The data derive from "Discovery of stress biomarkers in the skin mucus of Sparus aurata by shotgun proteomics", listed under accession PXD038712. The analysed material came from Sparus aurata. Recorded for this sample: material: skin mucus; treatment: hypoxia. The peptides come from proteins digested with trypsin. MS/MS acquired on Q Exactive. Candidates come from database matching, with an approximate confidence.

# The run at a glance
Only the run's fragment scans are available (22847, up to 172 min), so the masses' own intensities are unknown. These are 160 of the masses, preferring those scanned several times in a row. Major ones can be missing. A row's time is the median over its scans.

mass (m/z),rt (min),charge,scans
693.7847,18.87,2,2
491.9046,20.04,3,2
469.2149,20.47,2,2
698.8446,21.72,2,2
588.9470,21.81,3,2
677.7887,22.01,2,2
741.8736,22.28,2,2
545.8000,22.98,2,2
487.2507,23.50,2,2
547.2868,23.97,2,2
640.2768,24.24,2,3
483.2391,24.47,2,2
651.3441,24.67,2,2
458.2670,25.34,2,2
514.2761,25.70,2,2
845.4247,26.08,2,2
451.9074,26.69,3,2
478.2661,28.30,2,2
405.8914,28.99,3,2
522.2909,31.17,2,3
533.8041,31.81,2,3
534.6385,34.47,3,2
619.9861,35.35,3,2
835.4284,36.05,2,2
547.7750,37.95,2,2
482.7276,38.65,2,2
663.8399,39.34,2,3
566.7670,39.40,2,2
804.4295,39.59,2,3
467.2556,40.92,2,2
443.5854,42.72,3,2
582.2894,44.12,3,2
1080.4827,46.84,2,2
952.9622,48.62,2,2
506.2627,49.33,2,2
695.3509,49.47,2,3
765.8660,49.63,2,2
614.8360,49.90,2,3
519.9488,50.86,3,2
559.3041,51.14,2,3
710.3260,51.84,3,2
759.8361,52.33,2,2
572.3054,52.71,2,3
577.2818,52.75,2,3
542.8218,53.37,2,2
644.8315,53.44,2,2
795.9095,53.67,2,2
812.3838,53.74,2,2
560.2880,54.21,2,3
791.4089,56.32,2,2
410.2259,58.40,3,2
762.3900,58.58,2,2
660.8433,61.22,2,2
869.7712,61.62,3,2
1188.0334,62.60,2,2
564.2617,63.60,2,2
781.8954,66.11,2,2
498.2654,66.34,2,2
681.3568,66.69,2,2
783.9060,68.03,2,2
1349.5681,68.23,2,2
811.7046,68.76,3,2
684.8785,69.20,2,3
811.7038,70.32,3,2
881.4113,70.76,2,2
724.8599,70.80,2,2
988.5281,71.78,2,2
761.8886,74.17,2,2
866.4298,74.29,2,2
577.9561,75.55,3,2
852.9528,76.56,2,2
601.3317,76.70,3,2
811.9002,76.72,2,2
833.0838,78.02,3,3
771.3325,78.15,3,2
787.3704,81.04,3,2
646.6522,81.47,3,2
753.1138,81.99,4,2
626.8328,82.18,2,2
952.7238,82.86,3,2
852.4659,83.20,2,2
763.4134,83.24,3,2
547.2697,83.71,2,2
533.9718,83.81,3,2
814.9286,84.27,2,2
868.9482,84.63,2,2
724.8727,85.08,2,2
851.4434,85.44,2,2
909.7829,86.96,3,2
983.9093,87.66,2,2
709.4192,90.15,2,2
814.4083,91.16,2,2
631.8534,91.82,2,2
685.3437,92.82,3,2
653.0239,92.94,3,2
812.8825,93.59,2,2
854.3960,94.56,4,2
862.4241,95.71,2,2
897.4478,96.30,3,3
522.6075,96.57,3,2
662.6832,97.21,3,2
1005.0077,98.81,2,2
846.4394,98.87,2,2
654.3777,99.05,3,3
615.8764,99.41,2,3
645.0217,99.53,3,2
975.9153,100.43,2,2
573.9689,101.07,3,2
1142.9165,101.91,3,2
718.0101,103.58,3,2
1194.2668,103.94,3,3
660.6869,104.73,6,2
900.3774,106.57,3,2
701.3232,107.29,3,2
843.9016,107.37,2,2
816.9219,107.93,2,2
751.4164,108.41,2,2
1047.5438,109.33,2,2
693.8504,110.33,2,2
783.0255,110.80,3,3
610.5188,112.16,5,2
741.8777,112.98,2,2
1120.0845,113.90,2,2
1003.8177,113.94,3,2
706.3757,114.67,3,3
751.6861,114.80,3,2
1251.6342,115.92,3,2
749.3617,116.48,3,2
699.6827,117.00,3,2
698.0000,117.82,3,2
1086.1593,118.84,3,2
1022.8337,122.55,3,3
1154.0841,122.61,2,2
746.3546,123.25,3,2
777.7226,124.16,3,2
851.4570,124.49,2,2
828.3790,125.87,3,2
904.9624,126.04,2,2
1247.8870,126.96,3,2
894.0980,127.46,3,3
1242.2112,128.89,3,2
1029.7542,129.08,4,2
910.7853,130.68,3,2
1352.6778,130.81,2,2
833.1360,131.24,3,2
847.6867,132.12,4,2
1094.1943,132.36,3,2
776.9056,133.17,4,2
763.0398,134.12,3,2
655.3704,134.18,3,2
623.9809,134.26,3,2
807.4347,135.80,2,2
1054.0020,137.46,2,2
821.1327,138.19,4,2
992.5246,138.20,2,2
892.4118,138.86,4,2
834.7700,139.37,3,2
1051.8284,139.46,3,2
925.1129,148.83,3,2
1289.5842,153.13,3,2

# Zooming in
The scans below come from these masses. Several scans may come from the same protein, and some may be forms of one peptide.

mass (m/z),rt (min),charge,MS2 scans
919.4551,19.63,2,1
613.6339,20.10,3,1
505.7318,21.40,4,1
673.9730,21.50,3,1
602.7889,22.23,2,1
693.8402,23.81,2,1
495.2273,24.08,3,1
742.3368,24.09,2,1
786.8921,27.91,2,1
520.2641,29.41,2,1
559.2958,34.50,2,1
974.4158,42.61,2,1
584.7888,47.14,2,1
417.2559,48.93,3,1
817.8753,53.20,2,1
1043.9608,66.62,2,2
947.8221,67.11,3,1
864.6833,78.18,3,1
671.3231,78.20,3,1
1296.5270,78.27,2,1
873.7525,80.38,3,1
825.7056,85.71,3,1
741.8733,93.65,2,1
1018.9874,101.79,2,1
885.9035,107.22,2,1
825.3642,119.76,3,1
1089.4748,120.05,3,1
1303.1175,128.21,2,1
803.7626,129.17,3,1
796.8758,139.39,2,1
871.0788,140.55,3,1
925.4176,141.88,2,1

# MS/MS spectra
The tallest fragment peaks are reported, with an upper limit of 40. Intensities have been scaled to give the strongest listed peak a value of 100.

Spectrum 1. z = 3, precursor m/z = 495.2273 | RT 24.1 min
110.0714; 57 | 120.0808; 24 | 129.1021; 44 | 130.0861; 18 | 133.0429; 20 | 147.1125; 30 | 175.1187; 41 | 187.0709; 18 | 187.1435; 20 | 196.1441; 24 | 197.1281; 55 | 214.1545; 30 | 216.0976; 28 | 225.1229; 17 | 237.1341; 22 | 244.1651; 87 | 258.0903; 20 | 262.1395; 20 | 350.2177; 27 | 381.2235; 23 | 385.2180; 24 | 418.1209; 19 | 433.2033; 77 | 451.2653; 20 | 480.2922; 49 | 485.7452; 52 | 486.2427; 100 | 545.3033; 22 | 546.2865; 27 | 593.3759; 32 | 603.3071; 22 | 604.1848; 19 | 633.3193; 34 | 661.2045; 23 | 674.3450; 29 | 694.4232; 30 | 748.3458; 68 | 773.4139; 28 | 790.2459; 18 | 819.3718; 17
Match: C[Carbamidomethyl]PC[Carbamidomethyl]GEGETLVHPK
Probability: 0.99
From: VWFD domain-containing protein (A0A671WTC0)
Ions assigned:
immonium H	110.0714
y1-H2O	129.1021
y1-NH3	130.0861
a1	133.0429
y1	147.1125
y2	244.1651
b2	258.0903
int. LVH	350.2177
y3	381.2235
b3	418.1209
int. TLVH	451.2653
y4	480.2922
y5	593.3759
b5	604.1848
b6	661.2045
y6	694.4232
b7	790.2459

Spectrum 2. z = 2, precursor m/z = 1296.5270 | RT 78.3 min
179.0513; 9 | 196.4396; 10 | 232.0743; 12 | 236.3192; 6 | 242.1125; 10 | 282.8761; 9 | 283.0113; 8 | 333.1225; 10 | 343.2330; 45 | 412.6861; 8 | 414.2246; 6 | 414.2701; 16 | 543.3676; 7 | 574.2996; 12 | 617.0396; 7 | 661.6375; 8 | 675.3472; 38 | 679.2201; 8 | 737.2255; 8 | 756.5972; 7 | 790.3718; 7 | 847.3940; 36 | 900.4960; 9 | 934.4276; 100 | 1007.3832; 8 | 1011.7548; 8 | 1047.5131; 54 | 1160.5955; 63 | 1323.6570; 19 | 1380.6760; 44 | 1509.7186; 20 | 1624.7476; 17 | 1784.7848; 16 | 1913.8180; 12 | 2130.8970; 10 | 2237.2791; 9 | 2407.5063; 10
Match: AC[Carbamidomethyl]TEGC[Carbamidomethyl]EC[Carbamidomethyl]DEGYLLSGDTC[Carbamidomethyl]APVK
Probability: 0.99
From: Fc gamma binding protein (FCGBP, A0A671TVG4)
Ions assigned:
b2	232.0743
b3	333.1225
y3	343.2330
y4	414.2701
y5	574.2996
y6	675.3472
b6	679.2201
y7	790.3718
y8	847.3940
y9	934.4276
y10	1047.5131
y11	1160.5955
y12	1323.6570
y13	1380.6760
y14	1509.7186
y15	1624.7476
y16	1784.7848
y17	1913.8180

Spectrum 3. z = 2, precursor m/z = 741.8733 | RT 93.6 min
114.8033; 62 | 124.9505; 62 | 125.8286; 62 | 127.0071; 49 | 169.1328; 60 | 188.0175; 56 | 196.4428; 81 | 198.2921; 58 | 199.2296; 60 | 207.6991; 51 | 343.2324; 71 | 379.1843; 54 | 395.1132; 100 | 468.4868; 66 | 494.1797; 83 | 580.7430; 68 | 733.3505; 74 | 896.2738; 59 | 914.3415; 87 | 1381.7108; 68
Match: C[Carbamidomethyl]N[Ammonia-loss]HVYEQLLPVK
Probability: 0.40
From: Fc gamma binding protein (FCGBP, A0A671TVG4), if the peptide is right
Ions assigned:
y3	343.2324
b3	395.1132
b4	494.1797
p-NH3^2+	733.3505
b7	914.3415

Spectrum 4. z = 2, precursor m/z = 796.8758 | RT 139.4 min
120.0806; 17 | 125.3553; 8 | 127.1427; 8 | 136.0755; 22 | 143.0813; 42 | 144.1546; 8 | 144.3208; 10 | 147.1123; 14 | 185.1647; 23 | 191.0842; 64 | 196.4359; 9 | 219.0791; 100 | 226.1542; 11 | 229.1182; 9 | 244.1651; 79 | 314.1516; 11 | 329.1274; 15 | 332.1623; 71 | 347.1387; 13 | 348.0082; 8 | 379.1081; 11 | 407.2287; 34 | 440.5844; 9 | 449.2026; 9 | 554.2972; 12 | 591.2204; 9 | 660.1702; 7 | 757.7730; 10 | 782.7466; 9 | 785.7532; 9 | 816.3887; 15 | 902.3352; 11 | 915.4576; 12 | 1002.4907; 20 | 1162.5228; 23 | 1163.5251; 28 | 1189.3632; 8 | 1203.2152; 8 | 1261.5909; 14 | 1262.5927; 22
Match: SMLVC[Carbamidomethyl]SVFDFYPK
Probability: 0.99
From: HLA class II histocompatibility antigen, DRB1-4 beta chain-like (LOC115577687, A0A671TU64)
Ions assigned:
immonium F	120.0806
immonium Y	136.0755
y1	147.1123
a2	191.0842
b2	219.0791
y2-H2O	226.1542
y2	244.1651
b3-H2O	314.1516
int. VC[Carbamidomethyl]S-H2O	329.1274
b3	332.1623
int. VC[Carbamidomethyl]S	347.1387
y3	407.2287
int. SVFD	449.2026
y4	554.2972
y6	816.3887
y7	915.4576
y8	1002.4907
y9	1162.5228
y9 iso1	1163.5251
y10	1261.5909
y10 iso1	1262.5927

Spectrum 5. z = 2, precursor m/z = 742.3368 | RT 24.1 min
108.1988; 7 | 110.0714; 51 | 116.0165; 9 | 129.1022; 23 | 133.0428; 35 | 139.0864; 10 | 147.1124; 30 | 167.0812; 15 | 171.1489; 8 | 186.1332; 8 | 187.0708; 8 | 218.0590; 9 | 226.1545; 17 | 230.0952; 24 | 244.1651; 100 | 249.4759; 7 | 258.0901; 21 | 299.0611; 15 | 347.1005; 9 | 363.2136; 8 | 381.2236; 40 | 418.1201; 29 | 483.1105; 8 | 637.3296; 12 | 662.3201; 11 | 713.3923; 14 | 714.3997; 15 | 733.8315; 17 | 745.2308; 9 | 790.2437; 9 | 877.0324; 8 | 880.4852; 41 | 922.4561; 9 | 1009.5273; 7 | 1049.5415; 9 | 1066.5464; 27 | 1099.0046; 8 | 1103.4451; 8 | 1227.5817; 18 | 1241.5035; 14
The same neutral mass as scan 1, at another charge and at about the same time. Shared peaks include scan 1's b2, b3, b7, y1, y2 and y3.
Match: C[Carbamidomethyl]PC[Carbamidomethyl]GEGETLVHPK
Probability: 0.99
From: VWFD domain-containing protein (A0A671WTC0)
Ions assigned:
immonium H	110.0714
y1-H2O	129.1022
a1	133.0428
y1	147.1124
int. GE	187.0708
int. C[Carbamidomethyl]G	218.0590
y2-H2O	226.1545
a2	230.0952
y2	244.1651
b2	258.0901
int. C[Carbamidomethyl]GE	347.1005
y3-H2O	363.2136
y3	381.2236
b3	418.1201
y12^2+	662.3201
b7	790.2437
y8	880.4852
y9	1009.5273
y10	1066.5464
b10	1103.4451

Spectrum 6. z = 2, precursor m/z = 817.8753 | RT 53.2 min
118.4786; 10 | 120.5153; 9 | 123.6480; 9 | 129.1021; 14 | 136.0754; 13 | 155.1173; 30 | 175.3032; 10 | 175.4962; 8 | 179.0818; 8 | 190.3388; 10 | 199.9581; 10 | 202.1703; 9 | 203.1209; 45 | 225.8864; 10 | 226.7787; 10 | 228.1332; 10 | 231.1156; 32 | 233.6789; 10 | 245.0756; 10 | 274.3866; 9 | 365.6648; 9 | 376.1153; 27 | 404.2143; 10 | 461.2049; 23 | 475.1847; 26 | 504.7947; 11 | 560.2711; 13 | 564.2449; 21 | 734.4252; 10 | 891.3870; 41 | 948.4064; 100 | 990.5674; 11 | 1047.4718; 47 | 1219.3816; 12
Match: VMEDIVGPTEC[Carbamidomethyl]QEK
Probability: 0.99
From: Globoside alpha-1,3-N-acetylgalactosaminyltransferase 1-like (LOC115580400, A0A671YBV5)
Ions assigned:
y1-H2O	129.1021
a2	203.1209
b2	231.1156
int. ED	245.0756
int. MED	376.1153
y3	404.2143
b4	475.1847
y4	564.2449
y7	891.3870
y8	948.4064
y9	1047.4718

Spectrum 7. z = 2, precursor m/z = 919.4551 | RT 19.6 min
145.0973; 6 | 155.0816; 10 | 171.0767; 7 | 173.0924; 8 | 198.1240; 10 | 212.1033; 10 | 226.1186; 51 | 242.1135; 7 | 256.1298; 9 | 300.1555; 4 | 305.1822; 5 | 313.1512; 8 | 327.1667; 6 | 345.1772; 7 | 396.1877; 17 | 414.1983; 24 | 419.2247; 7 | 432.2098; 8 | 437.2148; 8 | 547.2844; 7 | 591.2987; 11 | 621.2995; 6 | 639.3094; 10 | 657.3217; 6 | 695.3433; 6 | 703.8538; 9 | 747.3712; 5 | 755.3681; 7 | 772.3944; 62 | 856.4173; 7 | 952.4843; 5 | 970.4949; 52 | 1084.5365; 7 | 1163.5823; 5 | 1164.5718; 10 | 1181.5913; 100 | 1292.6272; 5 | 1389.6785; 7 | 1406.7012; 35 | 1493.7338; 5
Match: ATATSPQPNPTPQQNGTK
Probability: 0.99
From: Translocase of outer mitochondrial membrane 34 (tomm34, A0A671URR4)
Ions assigned:
a2	145.0973
b2-H2O	155.0816
b2	173.0924
int. PN	212.1033
b3-H2O	226.1186
y3	305.1822
int. SPQ	313.1512
b4-H2O	327.1667
b4	345.1772
b5-H2O	414.1983
y4	419.2247
b5	432.2098
int. PQPN	437.2148
y5	547.2844
y11^2+	591.2987
b7-H2O	639.3094
b7	657.3217
y13-NH3^2+	695.3433
y13^2+	703.8538
y14^2+	747.3712
y7-NH3	755.3681
y7	772.3944
y8-NH3	856.4173
y9-H2O	952.4843
y9	970.4949
y10	1084.5365
y11-NH3	1164.5718
y11	1181.5913
y12-NH3	1292.6272
y13-NH3	1389.6785
y13	1406.7012
y14	1493.7338

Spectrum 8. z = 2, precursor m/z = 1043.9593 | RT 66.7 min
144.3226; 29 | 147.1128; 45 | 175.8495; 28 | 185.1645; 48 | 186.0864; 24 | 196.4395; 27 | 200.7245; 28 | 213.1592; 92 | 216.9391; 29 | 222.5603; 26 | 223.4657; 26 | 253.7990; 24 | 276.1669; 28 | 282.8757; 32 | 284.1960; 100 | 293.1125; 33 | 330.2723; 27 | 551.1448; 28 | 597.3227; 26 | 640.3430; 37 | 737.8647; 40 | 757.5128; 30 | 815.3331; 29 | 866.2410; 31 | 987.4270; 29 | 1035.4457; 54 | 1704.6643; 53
Match: no confident match

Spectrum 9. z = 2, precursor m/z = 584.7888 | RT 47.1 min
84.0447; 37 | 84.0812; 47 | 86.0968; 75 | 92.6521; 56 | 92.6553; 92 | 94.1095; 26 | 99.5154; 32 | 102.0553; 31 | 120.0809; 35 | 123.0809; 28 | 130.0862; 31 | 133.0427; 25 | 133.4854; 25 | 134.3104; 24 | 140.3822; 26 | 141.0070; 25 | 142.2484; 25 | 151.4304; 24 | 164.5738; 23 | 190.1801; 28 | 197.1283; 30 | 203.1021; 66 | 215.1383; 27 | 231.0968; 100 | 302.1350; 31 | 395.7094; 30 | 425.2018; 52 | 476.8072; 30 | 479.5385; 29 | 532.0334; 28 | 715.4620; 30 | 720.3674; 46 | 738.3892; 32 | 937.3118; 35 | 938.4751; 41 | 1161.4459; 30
Match: TEAFC[Carbamidomethyl]GALTAK
Probability: 0.90
From: Fc gamma binding protein (FCGBP, A0A671TVG4)
Ions assigned:
immonium E-H2O	84.0447
immonium K-NH3	84.0812
immonium L/I	86.0968
immonium E	102.0553
immonium F	120.0809
y1-NH3	130.0862
immonium C(cam)	133.0427
a2	203.1021
b2	231.0968
b3	302.1350
y7	720.3674
y9	938.4751

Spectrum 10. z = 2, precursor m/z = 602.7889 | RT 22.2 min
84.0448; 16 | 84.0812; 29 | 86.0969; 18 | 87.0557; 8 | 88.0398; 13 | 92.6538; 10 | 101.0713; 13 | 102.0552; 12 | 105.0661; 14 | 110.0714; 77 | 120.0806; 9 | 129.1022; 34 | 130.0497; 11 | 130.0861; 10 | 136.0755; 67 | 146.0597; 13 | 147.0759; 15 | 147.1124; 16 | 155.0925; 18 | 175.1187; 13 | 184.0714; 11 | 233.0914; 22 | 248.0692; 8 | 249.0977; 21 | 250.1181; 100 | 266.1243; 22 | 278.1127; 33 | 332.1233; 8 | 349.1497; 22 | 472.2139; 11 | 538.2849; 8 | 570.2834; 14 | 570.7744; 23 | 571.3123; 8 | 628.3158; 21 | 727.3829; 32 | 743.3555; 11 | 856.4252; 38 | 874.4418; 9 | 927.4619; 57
Match: NYAEVRPNGGQ
Probability: 0.99
From: Globoside alpha-1,3-N-acetylgalactosaminyltransferase 1-like (LOC115580400, A0A671YBV5)
Ions assigned:
immonium E-H2O	84.0448
a1	87.0557
immonium Q	101.0713
immonium E	102.0552
y1-NH3	130.0497
immonium Y	136.0755
y1	147.0759
a2	250.1181
b2	278.1127
b3-NH3	332.1233
b3	349.1497
y5	472.2139
y6	628.3158
y7	727.3829
y8	856.4252
y9	927.4619

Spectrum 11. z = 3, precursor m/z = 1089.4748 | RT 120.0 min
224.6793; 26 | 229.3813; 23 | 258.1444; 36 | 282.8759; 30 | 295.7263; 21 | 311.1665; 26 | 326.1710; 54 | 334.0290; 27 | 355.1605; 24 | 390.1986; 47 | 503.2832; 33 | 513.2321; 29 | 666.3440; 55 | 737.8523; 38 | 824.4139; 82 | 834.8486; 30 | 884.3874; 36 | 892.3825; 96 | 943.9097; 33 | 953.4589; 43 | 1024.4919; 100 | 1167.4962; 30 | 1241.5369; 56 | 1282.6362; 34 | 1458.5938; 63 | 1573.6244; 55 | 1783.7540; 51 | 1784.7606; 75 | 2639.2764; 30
Match: SLSQSDLTC[Carbamidomethyl]GVSFTPLDGC[Carbamidomethyl]GC[Carbamidomethyl]AEGTYLNEK
Probability: 0.90
From: VWFD domain-containing protein (A0A671WTC0)
Ions assigned:
y2-H2O	258.1444
int. PLD	326.1710
y3	390.1986
y4	503.2832
y5	666.3440
y7	824.4139
y15-H2O^2+	834.8486
y16^2+	892.3825
y8	953.4589
y9	1024.4919
y10-NH3	1167.4962
y11	1241.5369
y13	1458.5938
y14	1573.6244
y16	1783.7540
y16 iso1	1784.7606

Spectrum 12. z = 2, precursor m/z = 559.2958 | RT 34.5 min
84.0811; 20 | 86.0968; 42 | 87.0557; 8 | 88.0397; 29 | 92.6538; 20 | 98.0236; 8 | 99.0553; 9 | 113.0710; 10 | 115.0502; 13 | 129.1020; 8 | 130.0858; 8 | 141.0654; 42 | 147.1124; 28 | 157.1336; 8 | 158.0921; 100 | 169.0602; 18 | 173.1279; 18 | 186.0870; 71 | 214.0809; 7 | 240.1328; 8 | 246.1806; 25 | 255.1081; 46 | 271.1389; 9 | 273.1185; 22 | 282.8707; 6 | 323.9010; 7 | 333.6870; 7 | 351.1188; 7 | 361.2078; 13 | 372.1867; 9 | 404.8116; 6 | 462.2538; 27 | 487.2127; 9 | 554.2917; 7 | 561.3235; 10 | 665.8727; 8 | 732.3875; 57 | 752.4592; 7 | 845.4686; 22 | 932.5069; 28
Match: NASLGNVTDVK
Probability: 0.99
From: a variant or close relative of Uncharacterized protein (A0A671VDG2)
Ions assigned:
immonium K-NH3	84.0811
immonium L/I	86.0968
a1	87.0557
immonium D	88.0397
y1-H2O	129.1020
y1-NH3	130.0858
y1	147.1124
a2	158.0921
b2-NH3	169.0602
b2	186.0870
y2	246.1806
b3-H2O	255.1081
int. GNV	271.1389
b3	273.1185
y3	361.2078
int. SLGN	372.1867
y4	462.2538
y5	561.3235
y7	732.3875
y8	845.4686
y9	932.5069

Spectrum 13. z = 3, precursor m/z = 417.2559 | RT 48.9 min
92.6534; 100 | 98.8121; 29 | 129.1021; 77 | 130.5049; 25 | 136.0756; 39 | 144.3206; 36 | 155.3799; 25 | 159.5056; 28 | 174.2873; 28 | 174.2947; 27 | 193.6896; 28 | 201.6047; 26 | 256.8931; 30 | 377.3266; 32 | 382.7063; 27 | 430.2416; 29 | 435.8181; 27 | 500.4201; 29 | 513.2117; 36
Match: not identified

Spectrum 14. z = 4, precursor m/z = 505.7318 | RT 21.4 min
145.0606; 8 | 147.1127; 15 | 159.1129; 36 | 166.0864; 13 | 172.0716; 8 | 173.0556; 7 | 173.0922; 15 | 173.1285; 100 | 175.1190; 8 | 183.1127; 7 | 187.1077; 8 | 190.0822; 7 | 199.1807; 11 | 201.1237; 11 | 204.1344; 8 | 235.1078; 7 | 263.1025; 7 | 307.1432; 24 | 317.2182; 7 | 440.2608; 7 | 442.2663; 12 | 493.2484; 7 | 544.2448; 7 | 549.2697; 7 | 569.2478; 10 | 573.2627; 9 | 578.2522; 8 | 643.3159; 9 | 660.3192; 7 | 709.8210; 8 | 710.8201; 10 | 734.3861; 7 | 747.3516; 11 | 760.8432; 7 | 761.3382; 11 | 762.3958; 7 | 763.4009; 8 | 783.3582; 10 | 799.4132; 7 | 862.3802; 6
Match: TVN[Deamidated]GQTC[Carbamidomethyl]IC[Carbamidomethyl]HNGKLEC[Carbamidomethyl]K
Probability: 0.85
Alternative assignments: TVNGQ[Deamidated]TC[Carbamidomethyl]IC[Carbamidomethyl]HNGKLEC[Carbamidomethyl]K (confidence 0.05)
From: VWFD domain-containing protein (A0A671WTC0)
Ions assigned for the first candidate:
int. N[Deamidated]G-CO	145.0606
y1	147.1127
int. NG	172.0716
int. N[Deamidated]G	173.0556
a2	173.1285
b2-H2O	183.1127
b2	201.1237
y2	307.1432
y8^2+	493.2484
y4	549.2697
y9^2+	573.2627
y11^2+	709.8210
y6	734.3861

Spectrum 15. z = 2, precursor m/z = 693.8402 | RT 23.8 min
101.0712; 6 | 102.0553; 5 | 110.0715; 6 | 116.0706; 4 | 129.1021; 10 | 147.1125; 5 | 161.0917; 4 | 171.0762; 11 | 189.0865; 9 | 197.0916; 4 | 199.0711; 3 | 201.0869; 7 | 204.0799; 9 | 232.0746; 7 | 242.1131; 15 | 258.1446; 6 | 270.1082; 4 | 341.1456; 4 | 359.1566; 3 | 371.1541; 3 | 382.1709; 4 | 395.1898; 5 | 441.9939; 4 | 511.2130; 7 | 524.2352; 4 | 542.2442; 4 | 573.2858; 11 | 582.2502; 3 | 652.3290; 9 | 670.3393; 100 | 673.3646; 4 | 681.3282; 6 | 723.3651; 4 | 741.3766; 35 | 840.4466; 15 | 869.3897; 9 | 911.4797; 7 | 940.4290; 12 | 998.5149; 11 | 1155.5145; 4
Match: STAESAVAPPAEEK
Probability: 0.99
From: Putative zinc finger protein 66 (znf576.2, A0A671XIS4)
Ions assigned:
immonium E	102.0553
y1-H2O	129.1021
y1	147.1125
a2	161.0917
b2-H2O	171.0762
b2	189.0865
int. AE	201.0869
b3-H2O	242.1131
y2-H2O	258.1446
int. AESA	359.1566
b4-H2O	371.1541
int. PPAE	395.1898
int. PPAEE	524.2352
y5	573.2858
y6-H2O	652.3290
y6	670.3393
y7-H2O	723.3651
y7	741.3766
y8	840.4466
y9	911.4797
y10	998.5149

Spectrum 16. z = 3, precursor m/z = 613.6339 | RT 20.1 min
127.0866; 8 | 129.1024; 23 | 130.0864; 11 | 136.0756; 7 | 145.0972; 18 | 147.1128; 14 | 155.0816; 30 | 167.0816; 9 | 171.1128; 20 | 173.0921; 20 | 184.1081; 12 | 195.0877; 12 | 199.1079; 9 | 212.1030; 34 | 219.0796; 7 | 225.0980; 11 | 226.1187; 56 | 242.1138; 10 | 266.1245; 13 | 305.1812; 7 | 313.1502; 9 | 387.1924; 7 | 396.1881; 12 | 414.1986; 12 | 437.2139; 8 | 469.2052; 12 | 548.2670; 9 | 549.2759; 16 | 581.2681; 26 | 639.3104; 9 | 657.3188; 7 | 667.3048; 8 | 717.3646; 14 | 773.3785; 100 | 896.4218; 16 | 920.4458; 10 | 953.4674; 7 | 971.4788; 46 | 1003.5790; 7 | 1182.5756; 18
Compared with scan 7, the neutral mass is about 0.98 Da heavier. Recurring here: that scan's b2, b7 and y3. Shifted by that mass: that scan's y5 to 548.2670, y7 to 773.3785, y9 to 971.4788, y11 to 1182.5756.
Match: ATATSPQPNPTPQQN[Deamidated]GTK
Probability: 0.85
From: Translocase of outer mitochondrial membrane 34 (tomm34, A0A671URR4)
Ions assigned:
y1-H2O	129.1024
y1-NH3	130.0864
a2	145.0972
y1	147.1128
b2-H2O	155.0816
int. PT-CO	171.1128
b2	173.0921
int. PN-CO	184.1081
int. PT	199.1079
int. PN	212.1030
b3-H2O	226.1187
y5-NH3^2+	266.1245
y3	305.1812
int. SPQ	313.1502
y7^2+	387.1924
b5-H2O	414.1986
int. PQPN	437.2139
int. PQQN[Deamidated]	469.2052
y5	548.2670
b7-H2O	639.3104
b7	657.3188
int. PTPQQN[Deamidated]	667.3048
y7	773.3785
y9-H2O	953.4674
y9	971.4788
y11	1182.5756

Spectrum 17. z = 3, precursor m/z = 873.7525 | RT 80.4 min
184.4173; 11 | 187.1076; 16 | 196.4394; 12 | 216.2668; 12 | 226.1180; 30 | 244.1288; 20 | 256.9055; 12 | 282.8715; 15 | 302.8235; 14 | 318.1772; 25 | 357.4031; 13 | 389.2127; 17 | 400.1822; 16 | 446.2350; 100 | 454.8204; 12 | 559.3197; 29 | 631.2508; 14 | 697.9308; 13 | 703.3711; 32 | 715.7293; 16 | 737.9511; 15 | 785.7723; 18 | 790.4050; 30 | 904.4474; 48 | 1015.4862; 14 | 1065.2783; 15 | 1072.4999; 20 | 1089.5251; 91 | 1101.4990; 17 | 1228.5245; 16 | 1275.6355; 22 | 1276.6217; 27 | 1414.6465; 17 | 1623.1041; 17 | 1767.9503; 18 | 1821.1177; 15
Match: GGLGDC[Carbamidomethyl]ASIGNVSGVSVGQNSGSIGAGNK
Probability: 0.90
From: Uncharacterized protein (A0A671VDG2)
Ions assigned:
int. VS	187.1076
y2-NH3	244.1288
y3	318.1772
y4	389.2127
b5	400.1822
y5	446.2350
y6	559.3197
b7	631.2508
y8	703.3711
y9	790.4050
y10	904.4474
y11-NH3	1015.4862
y12-NH3	1072.4999
y12	1089.5251
b12	1101.4990
b14-NH3	1228.5245
y14	1275.6355

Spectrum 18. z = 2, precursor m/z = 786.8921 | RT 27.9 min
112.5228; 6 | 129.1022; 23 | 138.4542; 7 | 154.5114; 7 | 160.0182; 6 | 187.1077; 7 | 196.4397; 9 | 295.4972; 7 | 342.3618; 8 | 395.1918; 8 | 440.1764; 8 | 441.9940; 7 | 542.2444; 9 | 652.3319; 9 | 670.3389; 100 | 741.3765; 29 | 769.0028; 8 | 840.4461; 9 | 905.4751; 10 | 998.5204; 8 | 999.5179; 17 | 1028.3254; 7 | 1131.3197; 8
Compared with scan 15, this peptide measures about 186.10 Da heavier. The peaks in common include scan 15's y6, y7, y8 and y10.
Match: VSSTAESAVAPPAEEK
Probability: 0.90
From: Putative zinc finger protein 66 (znf576.2, A0A671XIS4)
Ions assigned:
y1-H2O	129.1022
b2	187.1077
int. PPAE	395.1918
y6-H2O	652.3319
y6	670.3389
y7	741.3765
y8	840.4461
y10	998.5204

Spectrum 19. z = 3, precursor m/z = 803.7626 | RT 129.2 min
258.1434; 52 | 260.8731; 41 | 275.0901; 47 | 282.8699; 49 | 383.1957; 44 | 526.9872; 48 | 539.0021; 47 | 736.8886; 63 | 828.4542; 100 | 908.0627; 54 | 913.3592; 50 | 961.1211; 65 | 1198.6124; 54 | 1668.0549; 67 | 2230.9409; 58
Match: SGLANLTAELLQQGANPNLQTQK
Probability: 0.60
From: Ankyrin repeat and FYVE domain containing 1 (ANKFY1, A0A671U098), if the peptide is right
Ions assigned:
b3	258.1434
y7	828.4542
y11	1198.6124

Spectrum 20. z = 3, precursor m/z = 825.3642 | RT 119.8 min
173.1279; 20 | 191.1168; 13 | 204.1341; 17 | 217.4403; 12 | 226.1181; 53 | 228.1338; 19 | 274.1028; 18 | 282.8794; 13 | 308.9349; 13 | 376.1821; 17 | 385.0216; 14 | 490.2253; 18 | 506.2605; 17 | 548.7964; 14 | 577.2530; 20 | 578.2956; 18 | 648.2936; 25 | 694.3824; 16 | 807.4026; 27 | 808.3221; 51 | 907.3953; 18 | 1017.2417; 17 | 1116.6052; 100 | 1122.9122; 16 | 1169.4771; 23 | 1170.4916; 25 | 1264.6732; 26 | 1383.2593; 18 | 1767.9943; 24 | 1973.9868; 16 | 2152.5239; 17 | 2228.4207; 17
Match: LNPQPYFADC[Carbamidomethyl]VFDVC[Carbamidomethyl]ASNGDGK
Probability: 0.90
From: Fc gamma binding protein (FCGBP, A0A671TVG4)
Ions assigned:
y2	204.1341
b2	228.1338
y4	376.1821
y5	490.2253
y6	577.2530
y7	648.2936
y8	808.3221
y9	907.3953
y11	1169.4771

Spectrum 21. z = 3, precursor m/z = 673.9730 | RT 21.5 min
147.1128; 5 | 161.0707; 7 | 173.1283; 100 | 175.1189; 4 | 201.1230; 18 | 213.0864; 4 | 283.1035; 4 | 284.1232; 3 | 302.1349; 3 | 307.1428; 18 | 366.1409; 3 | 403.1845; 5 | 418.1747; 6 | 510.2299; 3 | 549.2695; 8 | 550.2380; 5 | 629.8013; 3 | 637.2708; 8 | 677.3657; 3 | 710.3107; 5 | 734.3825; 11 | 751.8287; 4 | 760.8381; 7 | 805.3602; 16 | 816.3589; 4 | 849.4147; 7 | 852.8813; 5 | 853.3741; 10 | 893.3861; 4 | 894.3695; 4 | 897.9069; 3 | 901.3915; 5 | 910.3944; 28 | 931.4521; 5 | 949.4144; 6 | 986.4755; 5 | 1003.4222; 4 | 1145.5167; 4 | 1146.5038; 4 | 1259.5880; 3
Same neutral mass as scan 14, at another charge and at about the same time. A modification may sit on another residue here, which would move the fragments between the two sites. Recurring here: that scan's b2, y1, y2, y4 and y6.
Match: TVNGQTC[Carbamidomethyl]IC[Carbamidomethyl]HN[Deamidated]GKLEC[Carbamidomethyl]K
Probability: 0.99
From: VWFD domain-containing protein (A0A671WTC0)
Ions assigned:
y1	147.1128
a2	173.1283
b2	201.1230
y2	307.1428
y3-H2O	418.1747
y4	549.2695
y5	677.3657
y11^2+	710.3107
y6	734.3825
y12-H2O^2+	751.8287
y12^2+	760.8381
y13-NH3^2+	816.3589
y7	849.4147
y14^2+	853.3741
y15-H2O^2+	901.3915
y15^2+	910.3944
y8	986.4755
y9	1146.5038
y10	1259.5880

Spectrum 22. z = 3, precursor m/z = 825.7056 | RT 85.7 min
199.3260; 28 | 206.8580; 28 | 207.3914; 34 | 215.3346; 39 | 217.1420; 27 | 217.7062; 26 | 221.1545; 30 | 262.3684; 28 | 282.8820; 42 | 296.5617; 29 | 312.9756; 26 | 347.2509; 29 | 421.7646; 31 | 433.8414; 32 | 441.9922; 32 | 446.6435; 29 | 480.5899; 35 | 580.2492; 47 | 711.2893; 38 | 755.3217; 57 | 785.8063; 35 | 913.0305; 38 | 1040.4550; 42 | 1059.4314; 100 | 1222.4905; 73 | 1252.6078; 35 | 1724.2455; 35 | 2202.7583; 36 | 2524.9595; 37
Match: KYMTAC[Carbamidomethyl]PSTLVYGYQMTSC[Carbamidomethyl]GR as its M+1 isotope
Probability: 0.90
From: VWFD domain-containing protein (A0A671WTC0)
Ions assigned:
y5	580.2492
y6	711.2893
b6	755.3217
b9	1040.4550
y9	1059.4314
y10	1222.4905
b11	1252.6078

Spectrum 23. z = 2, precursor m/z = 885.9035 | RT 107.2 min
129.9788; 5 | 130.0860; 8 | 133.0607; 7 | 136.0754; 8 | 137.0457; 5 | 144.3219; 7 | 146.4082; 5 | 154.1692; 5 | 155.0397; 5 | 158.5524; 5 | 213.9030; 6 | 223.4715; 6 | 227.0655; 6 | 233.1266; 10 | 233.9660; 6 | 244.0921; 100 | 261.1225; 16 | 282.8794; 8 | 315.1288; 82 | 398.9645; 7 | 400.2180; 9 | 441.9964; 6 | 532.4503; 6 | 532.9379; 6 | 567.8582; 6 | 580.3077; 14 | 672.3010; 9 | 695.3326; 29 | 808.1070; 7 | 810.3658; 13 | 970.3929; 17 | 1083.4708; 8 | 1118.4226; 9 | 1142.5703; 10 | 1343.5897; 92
Match: DQAIPYIC[Carbamidomethyl]N[Deamidated]DYEIR
Probability: 0.99
From: VWFD domain-containing protein (A0A671WTC0)
Ions assigned:
immonium Y	136.0754
b2-NH3	227.0655
int. PY-CO	233.1266
b2	244.0921
int. PY	261.1225
b3	315.1288
y3-NH3	400.2180
y4	580.3077
y10^2+	672.3010
y5	695.3326
y6	810.3658
y7	970.3929
y8	1083.4708
y10	1343.5897

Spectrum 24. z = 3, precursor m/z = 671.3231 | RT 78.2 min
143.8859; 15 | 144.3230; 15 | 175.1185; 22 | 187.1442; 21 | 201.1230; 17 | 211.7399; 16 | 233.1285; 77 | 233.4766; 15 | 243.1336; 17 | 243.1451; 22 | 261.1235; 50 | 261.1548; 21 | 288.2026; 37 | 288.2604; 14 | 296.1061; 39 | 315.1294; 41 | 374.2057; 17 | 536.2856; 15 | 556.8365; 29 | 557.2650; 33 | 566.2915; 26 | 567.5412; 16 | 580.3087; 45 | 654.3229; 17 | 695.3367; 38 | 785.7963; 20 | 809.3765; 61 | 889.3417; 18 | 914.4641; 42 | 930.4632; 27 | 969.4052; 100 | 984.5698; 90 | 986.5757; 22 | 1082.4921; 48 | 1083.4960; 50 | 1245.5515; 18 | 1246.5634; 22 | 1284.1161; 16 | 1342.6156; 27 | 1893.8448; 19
Match: NKDQAIPYIC[Carbamidomethyl]NDYEIR
Probability: 0.99
From: VWFD domain-containing protein (A0A671WTC0)
Ions assigned:
y1	175.1185
b2	243.1451
y2	288.2026
int. DQA	315.1294
int. IPY	374.2057
b5	557.2650
y4	580.3087
y5	695.3367
y6	809.3765
b8	930.4632
y7	969.4052
y8	1082.4921
y8 iso1	1083.4960
y9	1245.5515
y9 iso1	1246.5634
y10	1342.6156

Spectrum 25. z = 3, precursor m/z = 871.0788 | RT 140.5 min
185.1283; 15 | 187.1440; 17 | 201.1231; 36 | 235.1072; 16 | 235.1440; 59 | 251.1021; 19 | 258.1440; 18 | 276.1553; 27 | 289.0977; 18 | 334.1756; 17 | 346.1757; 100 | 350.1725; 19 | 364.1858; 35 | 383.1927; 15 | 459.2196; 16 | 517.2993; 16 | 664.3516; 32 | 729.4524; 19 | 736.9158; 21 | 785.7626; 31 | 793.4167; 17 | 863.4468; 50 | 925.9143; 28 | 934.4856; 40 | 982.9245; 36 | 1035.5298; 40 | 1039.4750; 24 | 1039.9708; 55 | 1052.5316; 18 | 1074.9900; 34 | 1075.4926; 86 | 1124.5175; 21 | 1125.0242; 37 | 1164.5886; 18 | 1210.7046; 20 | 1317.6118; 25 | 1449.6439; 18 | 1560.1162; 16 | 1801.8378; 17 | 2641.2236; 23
Match: LSYVALDFEQEMQTAAQSSTLEK with a sodium ion in place of a proton (+21.982 Da); the site is not settled
Probability: 0.90
From: Actin, non-muscle 6.2 (LOC115581364, A0A671UDE5)
Ions assigned:
int. AL	185.1283
b2	201.1231
int. SY	251.1021
y2-H2O	258.1440
y2	276.1553
int. YVA	334.1756
b3-H2O	346.1757
int. SYV	350.1725
b3	364.1858
y6	664.3516
y8	863.4468
y9	934.4856
y17^2+	982.9245
y10	1035.5298
y18^2+	1039.4750
y18^2+ iso1	1039.9708
y19^2+	1074.9900
y20^2+	1124.5175
y20^2+ iso1	1125.0242
b11	1317.6118

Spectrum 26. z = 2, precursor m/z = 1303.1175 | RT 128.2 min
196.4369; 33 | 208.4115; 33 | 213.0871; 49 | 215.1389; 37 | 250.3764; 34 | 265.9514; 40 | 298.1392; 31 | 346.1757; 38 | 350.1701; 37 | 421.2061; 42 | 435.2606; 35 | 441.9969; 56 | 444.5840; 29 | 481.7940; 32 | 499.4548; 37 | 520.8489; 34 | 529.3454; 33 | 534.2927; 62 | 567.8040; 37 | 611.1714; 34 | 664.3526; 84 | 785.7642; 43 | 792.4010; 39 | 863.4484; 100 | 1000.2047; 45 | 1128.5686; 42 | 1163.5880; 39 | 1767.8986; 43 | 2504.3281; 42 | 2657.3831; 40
Match: LSYVALDFEQEM[Oxidation]QTAAQSSTLEK
Probability: 0.60
From: Actin, non-muscle 6.2 (LOC115581364, A0A671UDE5), if the peptide is right
Ions assigned:
b3-H2O	346.1757
int. SYV	350.1701
int. SYVA	421.2061
b5	534.2927
y6	664.3526
y8	863.4484
y11	1163.5880

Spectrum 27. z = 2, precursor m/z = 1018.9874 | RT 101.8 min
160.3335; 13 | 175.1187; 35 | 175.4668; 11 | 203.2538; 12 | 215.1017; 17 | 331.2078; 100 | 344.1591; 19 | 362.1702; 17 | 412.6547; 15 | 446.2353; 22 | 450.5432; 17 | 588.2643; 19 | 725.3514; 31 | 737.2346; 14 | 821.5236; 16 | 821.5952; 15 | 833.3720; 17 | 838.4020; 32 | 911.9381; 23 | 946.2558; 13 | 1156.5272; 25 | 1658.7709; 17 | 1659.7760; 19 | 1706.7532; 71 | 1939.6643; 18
Match: [Acetyl]-ATFPEYIAQNEERDGVR
Probability: 0.90
From: Protein transport protein SEC23 (sec23a, A0A671YHF0)
Ions assigned:
y1	175.1187
b2	215.1017
y3	331.2078
b3-H2O	344.1591
b3	362.1702
y4	446.2353
b5	588.2643
y12^2+	725.3514
y14^2+	838.4020
y15^2+	911.9381
y10-NH3	1156.5272
y14-NH3	1658.7709
y14-NH3 iso1	1659.7760
b14	1706.7532

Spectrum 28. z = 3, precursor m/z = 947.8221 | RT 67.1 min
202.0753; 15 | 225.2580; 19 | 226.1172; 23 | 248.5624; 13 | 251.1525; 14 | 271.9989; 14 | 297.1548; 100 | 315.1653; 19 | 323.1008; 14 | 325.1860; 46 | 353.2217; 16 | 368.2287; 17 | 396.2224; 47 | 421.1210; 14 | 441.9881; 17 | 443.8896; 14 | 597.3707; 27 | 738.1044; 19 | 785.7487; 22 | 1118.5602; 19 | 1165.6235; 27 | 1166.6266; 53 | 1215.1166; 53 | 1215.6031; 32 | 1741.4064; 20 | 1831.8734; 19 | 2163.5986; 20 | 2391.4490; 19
Match: no reliable match

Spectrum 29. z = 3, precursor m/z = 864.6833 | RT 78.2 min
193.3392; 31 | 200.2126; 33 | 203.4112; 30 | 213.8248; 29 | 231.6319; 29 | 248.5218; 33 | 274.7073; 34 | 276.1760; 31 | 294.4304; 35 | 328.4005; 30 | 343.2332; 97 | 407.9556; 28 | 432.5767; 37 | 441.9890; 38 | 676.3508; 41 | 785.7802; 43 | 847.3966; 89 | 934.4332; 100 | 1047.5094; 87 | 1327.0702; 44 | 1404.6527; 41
Same neutral mass as scan 2, in a different charge state and at about the same time. The peaks in common include scan 2's y3, y8, y9 and y10.
Match: AC[Carbamidomethyl]TEGC[Carbamidomethyl]EC[Carbamidomethyl]DEGYLLSGDTC[Carbamidomethyl]APVK
Probability: 0.60
From: Fc gamma binding protein (FCGBP, A0A671TVG4), if the peptide is right
Ions assigned:
y3	343.2332
y8	847.3966
y9	934.4332
y10	1047.5094

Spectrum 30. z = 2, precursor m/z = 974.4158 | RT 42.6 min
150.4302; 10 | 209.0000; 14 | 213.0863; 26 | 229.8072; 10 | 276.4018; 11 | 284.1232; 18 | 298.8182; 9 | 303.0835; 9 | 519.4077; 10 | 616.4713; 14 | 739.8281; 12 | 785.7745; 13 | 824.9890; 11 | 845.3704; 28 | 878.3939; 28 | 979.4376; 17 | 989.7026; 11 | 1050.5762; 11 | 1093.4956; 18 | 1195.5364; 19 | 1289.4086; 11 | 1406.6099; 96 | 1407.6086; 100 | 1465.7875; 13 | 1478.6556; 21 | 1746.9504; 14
Match: GSNPDAPDTNTGNC[Carbamidomethyl]LMQR
Probability: 0.90
From: Ankyrin repeat and FYVE domain containing 1 (ANKFY1, A0A671U098)
Ions assigned:
int. PDA	284.1232
y15^2+	845.3704
y7	878.3939
y8	979.4376
y9	1093.4956
y12	1406.6099
y12 iso1	1407.6086

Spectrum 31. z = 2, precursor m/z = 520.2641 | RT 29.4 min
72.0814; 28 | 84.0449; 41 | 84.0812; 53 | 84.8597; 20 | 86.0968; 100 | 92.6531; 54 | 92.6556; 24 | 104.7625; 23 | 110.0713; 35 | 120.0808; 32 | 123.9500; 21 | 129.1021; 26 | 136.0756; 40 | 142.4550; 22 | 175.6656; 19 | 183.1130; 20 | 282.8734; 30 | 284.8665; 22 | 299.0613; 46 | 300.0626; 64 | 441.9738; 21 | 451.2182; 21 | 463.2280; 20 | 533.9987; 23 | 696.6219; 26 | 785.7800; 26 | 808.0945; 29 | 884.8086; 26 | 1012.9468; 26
Match: no confident match

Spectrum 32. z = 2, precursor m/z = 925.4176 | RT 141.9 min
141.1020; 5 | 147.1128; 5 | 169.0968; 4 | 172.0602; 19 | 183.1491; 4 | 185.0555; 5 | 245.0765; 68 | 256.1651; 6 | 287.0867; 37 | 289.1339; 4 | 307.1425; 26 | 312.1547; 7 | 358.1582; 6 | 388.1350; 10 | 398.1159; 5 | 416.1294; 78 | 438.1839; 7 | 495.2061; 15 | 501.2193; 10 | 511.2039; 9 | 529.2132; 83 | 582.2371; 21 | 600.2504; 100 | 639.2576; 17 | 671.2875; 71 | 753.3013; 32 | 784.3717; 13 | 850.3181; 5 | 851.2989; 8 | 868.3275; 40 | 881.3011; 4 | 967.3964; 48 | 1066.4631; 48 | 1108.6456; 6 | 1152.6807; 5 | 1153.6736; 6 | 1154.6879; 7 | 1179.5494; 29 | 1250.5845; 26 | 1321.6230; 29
Match: [Acetyl]-EDEIAALVVDNGSGMC[Carbamidomethyl]K
Probability: 0.99
From: a variant or close relative of Actin, non-muscle 6.2 (LOC115581364, A0A671UDE5)
Ions assigned:
y1	147.1128
b1	172.0602
int. DE	245.0765
int. IAA	256.1651
b2	287.0867
y2-H2O	289.1339
y2	307.1425
int. DEI	358.1582
a3	388.1350
b3-H2O	398.1159
b3	416.1294
y3	438.1839
y4	495.2061
a4	501.2193
b4-H2O	511.2039
b4	529.2132
y5	582.2371
b5	600.2504
y6	639.2576
b6	671.2875
y7	753.3013
b7	784.3717
y8-H2O	850.3181
y8-NH3	851.2989
y8	868.3275
y9	967.3964
y10	1066.4631
y11	1179.5494
y12	1250.5845
y13	1321.6230

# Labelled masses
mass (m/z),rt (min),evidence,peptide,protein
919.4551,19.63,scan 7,ATATSPQPNPTPQQNGTK,tomm34
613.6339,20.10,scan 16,ATATSPQPNPTPQQN[Deamidated]GTK,tomm34
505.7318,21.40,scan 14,TVN[Deamidated]GQTC[Carbamidomethyl]IC[Carbamidomethyl]HNGKLEC[Carbamidomethyl]K,VWFD domain-containing protein (A0A671WTC0)
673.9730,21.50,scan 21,TVNGQTC[Carbamidomethyl]IC[Carbamidomethyl]HN[Deamidated]GKLEC[Carbamidomethyl]K,VWFD domain-containing protein (A0A671WTC0)
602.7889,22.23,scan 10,NYAEVRPNGGQ,"Globoside alpha-1,3-N-acetylgalactosaminyltransferase 1-like (A0A671YBV5)"
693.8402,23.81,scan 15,STAESAVAPPAEEK,znf576.2
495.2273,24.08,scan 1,C[Carbamidomethyl]PC[Carbamidomethyl]GEGETLVHPK,VWFD domain-containing protein (A0A671WTC0)
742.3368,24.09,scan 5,C[Carbamidomethyl]PC[Carbamidomethyl]GEGETLVHPK,VWFD domain-containing protein (A0A671WTC0)
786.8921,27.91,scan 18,VSSTAESAVAPPAEEK,znf576.2
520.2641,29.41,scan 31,no label,-
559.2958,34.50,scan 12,NASLGNVTDVK,a variant or close relative of Uncharacterized protein (A0A671VDG2)
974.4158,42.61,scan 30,GSNPDAPDTNTGNC[Carbamidomethyl]LMQR,ANKFY1
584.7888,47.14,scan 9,TEAFC[Carbamidomethyl]GALTAK,FCGBP
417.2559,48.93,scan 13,no label,-
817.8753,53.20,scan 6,VMEDIVGPTEC[Carbamidomethyl]QEK,"Globoside alpha-1,3-N-acetylgalactosaminyltransferase 1-like (A0A671YBV5)"
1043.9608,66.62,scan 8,no label,-
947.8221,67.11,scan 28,no label,-
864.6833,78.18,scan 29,AC[Carbamidomethyl]TEGC[Carbamidomethyl]EC[Carbamidomethyl]DEGYLLSGDTC[Carbamidomethyl]APVK (uncertain),"FCGBP, if the peptide is right"
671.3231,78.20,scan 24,NKDQAIPYIC[Carbamidomethyl]NDYEIR,VWFD domain-containing protein (A0A671WTC0)
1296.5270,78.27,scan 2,AC[Carbamidomethyl]TEGC[Carbamidomethyl]EC[Carbamidomethyl]DEGYLLSGDTC[Carbamidomethyl]APVK,FCGBP
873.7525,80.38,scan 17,GGLGDC[Carbamidomethyl]ASIGNVSGVSVGQNSGSIGAGNK,Uncharacterized protein (A0A671VDG2)
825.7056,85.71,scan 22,KYMTAC[Carbamidomethyl]PSTLVYGYQMTSC[Carbamidomethyl]GR as its M+1 isotope,VWFD domain-containing protein (A0A671WTC0)
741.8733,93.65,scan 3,C[Carbamidomethyl]N[Ammonia-loss]HVYEQLLPVK (only a guess),"FCGBP, if the peptide is right"
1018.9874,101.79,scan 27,[Acetyl]-ATFPEYIAQNEERDGVR,sec23a
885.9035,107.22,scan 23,DQAIPYIC[Carbamidomethyl]N[Deamidated]DYEIR,VWFD domain-containing protein (A0A671WTC0)
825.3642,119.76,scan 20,LNPQPYFADC[Carbamidomethyl]VFDVC[Carbamidomethyl]ASNGDGK,FCGBP
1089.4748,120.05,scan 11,SLSQSDLTC[Carbamidomethyl]GVSFTPLDGC[Carbamidomethyl]GC[Carbamidomethyl]AEGTYLNEK,VWFD domain-containing protein (A0A671WTC0)
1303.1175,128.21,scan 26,LSYVALDFEQEM[Oxidation]QTAAQSSTLEK (uncertain),"Actin, non-muscle 6.2 (A0A671UDE5), if the peptide is right"
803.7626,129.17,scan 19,SGLANLTAELLQQGANPNLQTQK (uncertain),"ANKFY1, if the peptide is right"
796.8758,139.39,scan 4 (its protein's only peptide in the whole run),SMLVC[Carbamidomethyl]SVFDFYPK,"HLA class II histocompatibility antigen, DRB1-4 beta chain-like (A0A671TU64) (rests on one peptide)"
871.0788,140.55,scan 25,LSYVALDFEQEMQTAAQSSTLEK with a sodium ion in place of a proton (+21.982 Da) (unlocalised),"Actin, non-muscle 6.2 (A0A671UDE5)"
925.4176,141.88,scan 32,[Acetyl]-EDEIAALVVDNGSGMC[Carbamidomethyl]K,"a variant or close relative of Actin, non-muscle 6.2 (A0A671UDE5)"

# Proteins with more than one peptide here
- Scans 1, 5, 11, 14, 21, 22, 23 and 24: 6 peptides of VWFD domain-containing protein (A0A671WTC0). These scans cover residues 621-641, 645-674, 683-695, 699-715 and 1301-1316 of its 1322 residues.
- Scans 2, 9 and 20: 3 peptides of Fc gamma binding protein (FCGBP, A0A671TVG4). These scans cover residues 1417-1438, 1812-1822 and 2304-2326 of its 2948 residues. Scans 3 and 29 may belong here too.
- Scans 6 and 10: 2 peptides of Globoside alpha-1,3-N-acetylgalactosaminyltransferase 1-like (LOC115580400, A0A671YBV5). These scans cover residues 62-75 and 365-375 of its 375 residues.
- Scans 12 and 17: 2 peptides of Uncharacterized protein (A0A671VDG2) or of its close relatives.
- Scans 15 and 18: 2 peptides of Putative zinc finger protein 66 (znf576.2, A0A671XIS4). These scans cover residues 260-275 of its 415 residues.
- Scans 25 and 32: 2 peptides of Actin, non-muscle 6.2 (LOC115581364, A0A671UDE5) or of its close relatives. Scan 26 may belong here too.